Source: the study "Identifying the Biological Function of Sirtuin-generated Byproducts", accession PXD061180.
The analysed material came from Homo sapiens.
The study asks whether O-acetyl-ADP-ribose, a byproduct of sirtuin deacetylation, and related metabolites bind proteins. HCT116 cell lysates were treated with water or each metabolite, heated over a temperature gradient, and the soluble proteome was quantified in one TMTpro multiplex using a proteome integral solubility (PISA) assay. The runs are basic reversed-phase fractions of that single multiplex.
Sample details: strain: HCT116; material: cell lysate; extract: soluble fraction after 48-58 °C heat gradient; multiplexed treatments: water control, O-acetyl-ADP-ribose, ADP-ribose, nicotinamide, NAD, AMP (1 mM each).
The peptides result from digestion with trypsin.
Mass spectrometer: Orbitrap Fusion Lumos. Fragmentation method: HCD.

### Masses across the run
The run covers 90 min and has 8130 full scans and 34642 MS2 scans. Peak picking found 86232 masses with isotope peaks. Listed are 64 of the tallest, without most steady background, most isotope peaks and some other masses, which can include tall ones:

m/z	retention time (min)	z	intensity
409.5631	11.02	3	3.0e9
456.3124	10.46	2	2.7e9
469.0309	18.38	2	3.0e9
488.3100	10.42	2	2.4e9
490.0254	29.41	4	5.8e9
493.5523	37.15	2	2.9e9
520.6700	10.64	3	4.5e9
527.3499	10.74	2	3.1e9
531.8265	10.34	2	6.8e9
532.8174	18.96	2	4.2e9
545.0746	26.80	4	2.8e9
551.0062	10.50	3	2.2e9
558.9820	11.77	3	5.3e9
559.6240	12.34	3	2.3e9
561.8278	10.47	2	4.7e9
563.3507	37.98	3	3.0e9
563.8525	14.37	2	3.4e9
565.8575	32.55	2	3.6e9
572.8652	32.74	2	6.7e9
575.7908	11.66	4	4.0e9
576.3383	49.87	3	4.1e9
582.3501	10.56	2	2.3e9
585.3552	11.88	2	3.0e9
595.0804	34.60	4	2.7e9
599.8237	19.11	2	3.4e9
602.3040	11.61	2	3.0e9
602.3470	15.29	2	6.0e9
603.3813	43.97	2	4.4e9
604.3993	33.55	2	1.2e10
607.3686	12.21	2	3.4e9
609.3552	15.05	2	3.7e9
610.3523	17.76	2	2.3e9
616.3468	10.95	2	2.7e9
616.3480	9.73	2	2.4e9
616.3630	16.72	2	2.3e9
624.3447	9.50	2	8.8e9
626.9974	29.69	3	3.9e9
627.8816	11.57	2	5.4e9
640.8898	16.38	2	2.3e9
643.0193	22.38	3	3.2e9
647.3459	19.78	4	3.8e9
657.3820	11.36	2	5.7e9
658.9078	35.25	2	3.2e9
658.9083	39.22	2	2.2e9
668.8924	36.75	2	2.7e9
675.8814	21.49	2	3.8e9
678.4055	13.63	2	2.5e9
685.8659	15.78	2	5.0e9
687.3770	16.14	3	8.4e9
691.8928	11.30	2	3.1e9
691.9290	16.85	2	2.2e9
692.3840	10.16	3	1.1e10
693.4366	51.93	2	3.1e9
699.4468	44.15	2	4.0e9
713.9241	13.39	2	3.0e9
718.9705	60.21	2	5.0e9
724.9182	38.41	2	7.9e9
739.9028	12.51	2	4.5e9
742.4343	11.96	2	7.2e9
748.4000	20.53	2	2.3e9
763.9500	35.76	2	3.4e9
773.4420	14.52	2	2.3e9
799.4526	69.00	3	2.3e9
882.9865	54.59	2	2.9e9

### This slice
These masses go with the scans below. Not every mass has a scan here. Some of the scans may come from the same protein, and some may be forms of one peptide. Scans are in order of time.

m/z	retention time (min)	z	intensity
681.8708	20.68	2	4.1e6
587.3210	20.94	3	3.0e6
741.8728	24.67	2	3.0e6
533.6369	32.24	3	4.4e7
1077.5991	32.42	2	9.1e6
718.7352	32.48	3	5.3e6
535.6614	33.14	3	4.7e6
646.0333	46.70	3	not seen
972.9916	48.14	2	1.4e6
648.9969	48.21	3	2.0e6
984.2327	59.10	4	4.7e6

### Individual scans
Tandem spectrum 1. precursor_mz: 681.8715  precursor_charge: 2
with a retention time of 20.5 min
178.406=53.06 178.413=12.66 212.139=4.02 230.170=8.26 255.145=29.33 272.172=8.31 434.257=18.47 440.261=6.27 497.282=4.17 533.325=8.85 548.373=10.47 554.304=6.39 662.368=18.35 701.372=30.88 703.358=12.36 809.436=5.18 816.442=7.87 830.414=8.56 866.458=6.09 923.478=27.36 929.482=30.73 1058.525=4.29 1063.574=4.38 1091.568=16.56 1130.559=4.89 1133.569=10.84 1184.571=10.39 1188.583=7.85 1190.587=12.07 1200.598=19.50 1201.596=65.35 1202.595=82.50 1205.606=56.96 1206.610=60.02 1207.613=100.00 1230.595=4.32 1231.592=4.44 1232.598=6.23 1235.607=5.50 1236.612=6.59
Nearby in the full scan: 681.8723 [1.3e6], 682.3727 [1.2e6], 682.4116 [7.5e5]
Peaks accounted for: y2 = 272.172, y4 = 440.261, y5 = 497.282, y6 = 554.304, y7 = 701.372, y8 = 830.414, y9 = 929.482, b1 = 434.257, b2 = 533.325, b3 = 662.368, b4 = 809.436, b5 = 866.458, b6 = 923.478, b8 = 1091.568, y2-17 = 255.145, a8 = 1063.574
Top candidate: [TMTpro]-EVEFGGPAPR
Conf.: confident
Protein: YLP motif-containing protein 1 (YLPM1, P49750)

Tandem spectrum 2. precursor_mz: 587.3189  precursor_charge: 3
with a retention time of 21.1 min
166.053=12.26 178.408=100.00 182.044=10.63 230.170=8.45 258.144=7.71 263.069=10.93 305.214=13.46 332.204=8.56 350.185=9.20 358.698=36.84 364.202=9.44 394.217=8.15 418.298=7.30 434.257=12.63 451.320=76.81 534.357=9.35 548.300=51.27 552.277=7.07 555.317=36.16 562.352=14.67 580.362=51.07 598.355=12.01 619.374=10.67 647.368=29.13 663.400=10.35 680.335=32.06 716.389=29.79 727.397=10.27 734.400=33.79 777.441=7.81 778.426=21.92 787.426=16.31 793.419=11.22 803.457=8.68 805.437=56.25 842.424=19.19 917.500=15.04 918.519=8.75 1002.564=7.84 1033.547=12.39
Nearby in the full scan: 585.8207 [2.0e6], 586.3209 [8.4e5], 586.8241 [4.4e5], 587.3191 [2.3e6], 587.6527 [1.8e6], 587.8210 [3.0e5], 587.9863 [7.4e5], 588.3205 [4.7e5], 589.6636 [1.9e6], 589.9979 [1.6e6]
Peaks accounted for: y1 = 451.320, y2 = 580.362, y3 = 727.397, y3^2 = 364.202, y4 = 842.424, b1 = 434.257, b2 = 548.300, b3 = 647.368, b4 = 734.400, b5 = 805.437, b6 = 918.519, b7 = 1033.547, y2-18 = 562.352, y3-64 = 663.400, y3-64^2 = 332.204, y4-64 = 778.426, b4-18 = 716.389, b5-18 = 787.426, a3 = 619.374, a5 = 777.441, internal-VSA = 258.144, internal-DM[Oxidation] = 263.069, whole tag = 305.214
Top candidate: [TMTpro]-ENVSALDM[Oxidation]EK[TMTpro]
Conf.: confident
Protein: Pinin (PNN, Q9H307)

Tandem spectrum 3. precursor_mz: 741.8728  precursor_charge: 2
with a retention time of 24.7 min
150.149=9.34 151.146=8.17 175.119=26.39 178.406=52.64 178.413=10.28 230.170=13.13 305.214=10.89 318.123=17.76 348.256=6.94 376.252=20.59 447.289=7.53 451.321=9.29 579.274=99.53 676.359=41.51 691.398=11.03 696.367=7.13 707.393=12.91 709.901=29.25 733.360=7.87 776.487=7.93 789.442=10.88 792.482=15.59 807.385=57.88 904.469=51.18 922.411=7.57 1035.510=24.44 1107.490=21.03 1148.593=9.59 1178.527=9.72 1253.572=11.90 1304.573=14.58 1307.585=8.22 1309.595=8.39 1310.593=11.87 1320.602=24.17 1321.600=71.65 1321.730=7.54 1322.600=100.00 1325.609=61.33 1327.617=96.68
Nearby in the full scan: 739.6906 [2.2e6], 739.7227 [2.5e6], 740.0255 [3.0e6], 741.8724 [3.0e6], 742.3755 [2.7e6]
Peaks accounted for: y1 = 175.119, y4 = 579.274, y6 = 807.385, y7 = 922.411, y9 = 1107.490, b1 = 376.252, b2 = 447.289, b4 = 676.359, b5 = 789.442, b6 = 904.469, b7 = 1035.510, b8 = 1148.593, y2-17 = 318.123, a1 = 348.256, precursor-17^2 = 733.360, whole tag = 305.214
Top candidate: [TMTpro]-AANDIDMIC[Carbamidomethyl]R
Conf.: confident
Protein: Serine/threonine-protein phosphatase 4 catalytic subunit (PPP4C, P60510)

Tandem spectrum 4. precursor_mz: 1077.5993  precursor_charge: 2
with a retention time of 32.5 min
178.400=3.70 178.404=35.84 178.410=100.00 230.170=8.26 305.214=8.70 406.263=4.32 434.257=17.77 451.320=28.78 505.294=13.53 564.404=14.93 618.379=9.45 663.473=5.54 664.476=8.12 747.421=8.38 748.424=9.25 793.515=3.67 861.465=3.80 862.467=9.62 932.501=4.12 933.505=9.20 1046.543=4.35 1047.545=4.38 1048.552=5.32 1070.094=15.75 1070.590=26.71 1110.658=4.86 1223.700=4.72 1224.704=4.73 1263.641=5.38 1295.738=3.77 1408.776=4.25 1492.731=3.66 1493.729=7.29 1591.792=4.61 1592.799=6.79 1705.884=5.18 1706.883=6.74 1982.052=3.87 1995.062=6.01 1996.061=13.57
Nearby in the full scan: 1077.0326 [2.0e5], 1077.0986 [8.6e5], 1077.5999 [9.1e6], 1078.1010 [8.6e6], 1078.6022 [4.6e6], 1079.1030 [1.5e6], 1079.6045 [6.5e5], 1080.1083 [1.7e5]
Peaks accounted for: y1 = 451.320, y2 = 564.404, y3 = 663.473, b1 = 434.257, b2 = 505.294, b3 = 618.379, b4 = 747.421, b5 = 861.465, b6 = 932.501, b7 = 1046.543, a1 = 406.263, whole tag = 305.214, b7 iso1 = 1047.545, b7 iso2 = 1048.552
Top candidate: [TMTpro]-EALENANTNTEVLK[TMTpro]
Conf.: confident
Protein: Charged multivesicular body protein 4b (CHMP4B, Q9H444)

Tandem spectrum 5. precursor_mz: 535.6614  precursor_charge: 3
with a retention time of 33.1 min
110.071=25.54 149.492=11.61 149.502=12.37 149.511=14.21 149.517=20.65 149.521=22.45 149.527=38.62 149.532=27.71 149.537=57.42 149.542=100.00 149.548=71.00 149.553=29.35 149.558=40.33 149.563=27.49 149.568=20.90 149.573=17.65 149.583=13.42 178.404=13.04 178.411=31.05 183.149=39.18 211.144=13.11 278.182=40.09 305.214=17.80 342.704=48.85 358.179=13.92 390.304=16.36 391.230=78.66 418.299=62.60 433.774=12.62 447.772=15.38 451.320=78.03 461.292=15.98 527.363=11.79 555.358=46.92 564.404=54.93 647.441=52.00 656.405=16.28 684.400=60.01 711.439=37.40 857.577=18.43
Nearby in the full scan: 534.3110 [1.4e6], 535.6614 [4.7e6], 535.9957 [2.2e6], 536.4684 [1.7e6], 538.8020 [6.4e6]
Peaks accounted for: y1 = 451.320, y2 = 564.404, y3 = 711.439, y5^2 = 461.292, b1 = 418.299, b2 = 555.358, b2^2 = 278.182, b3 = 684.400, b3^2 = 342.704, b4^2 = 391.230, b5^2 = 447.772, y3-64 = 647.441, y5-64 = 857.577, a1 = 390.304, a2 = 527.363, a3 = 656.405, internal-PI-28 = 183.149, internal-PI = 211.144, internal-PIM[Oxidation] = 358.179, imm H = 110.071, whole tag = 305.214
Top candidate: [TMTpro]-IHEPIM[Oxidation]LK[TMTpro]
Conf.: confident
Protein: Eukaryotic translation initiation factor 3 subunit A (EIF3A, Q14152)

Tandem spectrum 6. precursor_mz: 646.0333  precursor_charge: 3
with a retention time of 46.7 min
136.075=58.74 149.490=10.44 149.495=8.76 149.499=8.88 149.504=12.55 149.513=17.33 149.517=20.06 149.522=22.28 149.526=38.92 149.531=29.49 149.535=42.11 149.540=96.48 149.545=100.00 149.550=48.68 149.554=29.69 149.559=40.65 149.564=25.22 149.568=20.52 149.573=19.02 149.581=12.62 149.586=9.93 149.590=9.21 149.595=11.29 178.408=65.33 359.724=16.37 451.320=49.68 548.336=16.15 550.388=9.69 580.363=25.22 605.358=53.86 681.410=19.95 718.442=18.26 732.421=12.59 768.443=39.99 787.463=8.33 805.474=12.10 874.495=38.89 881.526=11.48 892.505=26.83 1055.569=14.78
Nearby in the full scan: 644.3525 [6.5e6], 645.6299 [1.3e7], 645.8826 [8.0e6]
Peaks accounted for: y1 = 451.320, y2 = 580.363, y3 = 681.410, y4 = 768.443, y5 = 881.526, b3 = 548.336, b4 = 605.358, b5 = 718.442, b6 = 805.474, b7 = 892.505, b8 = 1055.569, b6-18 = 787.463, b7-18 = 874.495, imm Y = 136.075
Top candidate: [TMTpro]-SGVGLSSYLSTEK[TMTpro]
Conf.: confident
Protein: Specifically androgen-regulated gene protein (SARG, Q9BW04)

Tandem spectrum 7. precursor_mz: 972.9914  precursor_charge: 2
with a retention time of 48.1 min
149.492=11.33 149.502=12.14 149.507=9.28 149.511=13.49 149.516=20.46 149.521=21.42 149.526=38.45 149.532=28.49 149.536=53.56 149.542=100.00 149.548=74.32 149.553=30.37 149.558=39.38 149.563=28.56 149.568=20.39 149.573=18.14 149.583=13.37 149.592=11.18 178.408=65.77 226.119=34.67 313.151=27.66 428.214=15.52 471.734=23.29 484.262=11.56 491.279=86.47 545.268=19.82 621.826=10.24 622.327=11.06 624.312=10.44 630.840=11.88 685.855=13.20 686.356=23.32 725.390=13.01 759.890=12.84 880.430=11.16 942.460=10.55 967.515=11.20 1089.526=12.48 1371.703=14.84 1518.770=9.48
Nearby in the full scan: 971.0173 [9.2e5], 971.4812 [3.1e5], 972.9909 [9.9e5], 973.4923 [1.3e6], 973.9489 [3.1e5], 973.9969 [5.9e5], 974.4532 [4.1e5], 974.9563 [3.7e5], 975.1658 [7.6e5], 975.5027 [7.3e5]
Peaks accounted for: y4 = 428.214, b2 = 491.279, b4 = 725.390, b6 = 967.515, b8^2 = 621.826, b9^2 = 685.855, y3-18 = 313.151, b8^2 iso1 = 622.327
Top candidate: [TMTpro]-ADPHLEFQQFPQSP
Conf.: fairly confident
Protein: Proton-coupled folate transporter (SLC46A1, Q96NT5)

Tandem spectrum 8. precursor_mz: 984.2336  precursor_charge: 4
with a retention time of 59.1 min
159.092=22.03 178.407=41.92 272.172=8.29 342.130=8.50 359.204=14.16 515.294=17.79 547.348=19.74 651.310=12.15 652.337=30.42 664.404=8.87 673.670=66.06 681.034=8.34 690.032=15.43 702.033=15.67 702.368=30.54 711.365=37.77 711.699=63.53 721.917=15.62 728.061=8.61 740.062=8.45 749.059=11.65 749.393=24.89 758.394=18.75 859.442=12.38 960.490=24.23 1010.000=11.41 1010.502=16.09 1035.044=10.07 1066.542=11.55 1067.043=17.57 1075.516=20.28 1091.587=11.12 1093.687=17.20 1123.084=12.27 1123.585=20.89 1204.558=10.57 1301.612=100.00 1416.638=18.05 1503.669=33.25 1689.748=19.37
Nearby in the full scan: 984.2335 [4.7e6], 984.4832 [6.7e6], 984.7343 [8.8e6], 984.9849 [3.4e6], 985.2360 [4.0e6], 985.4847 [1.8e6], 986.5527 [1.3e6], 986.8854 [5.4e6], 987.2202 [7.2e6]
Peaks accounted for: y2 = 272.172, y3 = 359.204, y5 = 515.294, y7 = 758.394, y8 = 859.442, y9 = 960.490, y10 = 1075.516, y11 = 1204.558, y12 = 1301.612, y12^2 = 651.310, y13 = 1416.638, y14 = 1503.669, y15 = 1689.748, b4 = 1093.687, b4^2 = 547.348, b6^2 = 664.404, b7^2 = 721.917, b12^2 = 1010.000, b12^3 = 673.670, b13^2 = 1066.542, b13^3 = 711.365, b14^2 = 1123.084, b14^3 = 749.059, internal-DPE = 342.130, imm W = 159.092, b13^3 iso1 = 711.699, b14^3 iso1 = 749.393, b12^2 iso1 = 1010.502, b13^2 iso1 = 1067.043, b14^2 iso1 = 1123.585
Top candidate: [TMTpro]-K[TMTpro]QEVPHDGPM[Oxidation]C[Carbamidomethyl]DLLWSDPEDTTGWGVSPR
Conf.: confident
Protein: Serine/threonine-protein phosphatase 4 catalytic subunit (PPP4C, P60510)

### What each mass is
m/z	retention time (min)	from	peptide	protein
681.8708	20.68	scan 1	[TMTpro]-EVEFGGPAPR	YLPM1
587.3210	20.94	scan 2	[TMTpro]-ENVSALDM[Oxidation]EK[TMTpro]	PNN
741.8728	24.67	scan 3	[TMTpro]-AANDIDMIC[Carbamidomethyl]R	PPP4C
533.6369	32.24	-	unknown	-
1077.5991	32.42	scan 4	[TMTpro]-EALENANTNTEVLK[TMTpro]	CHMP4B
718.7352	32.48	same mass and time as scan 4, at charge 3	[TMTpro]-EALENANTNTEVLK[TMTpro]	CHMP4B
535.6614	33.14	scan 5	[TMTpro]-IHEPIM[Oxidation]LK[TMTpro]	EIF3A
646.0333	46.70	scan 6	[TMTpro]-SGVGLSSYLSTEK[TMTpro]	SARG
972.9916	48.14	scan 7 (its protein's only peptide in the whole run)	[TMTpro]-ADPHLEFQQFPQSP	SLC46A1 (rests on one peptide)
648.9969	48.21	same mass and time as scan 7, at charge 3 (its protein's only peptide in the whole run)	[TMTpro]-ADPHLEFQQFPQSP	SLC46A1 (rests on one peptide)
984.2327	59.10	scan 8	[TMTpro]-K[TMTpro]QEVPHDGPM[Oxidation]C[Carbamidomethyl]DLLWSDPEDTTGWGVSPR	PPP4C

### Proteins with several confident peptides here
- Scans 3 and 8: 2 peptides of Serine/threonine-protein phosphatase 4 catalytic subunit (PPP4C, P60510). These scans cover residues 183-211 and 227-236 of its 307 residues.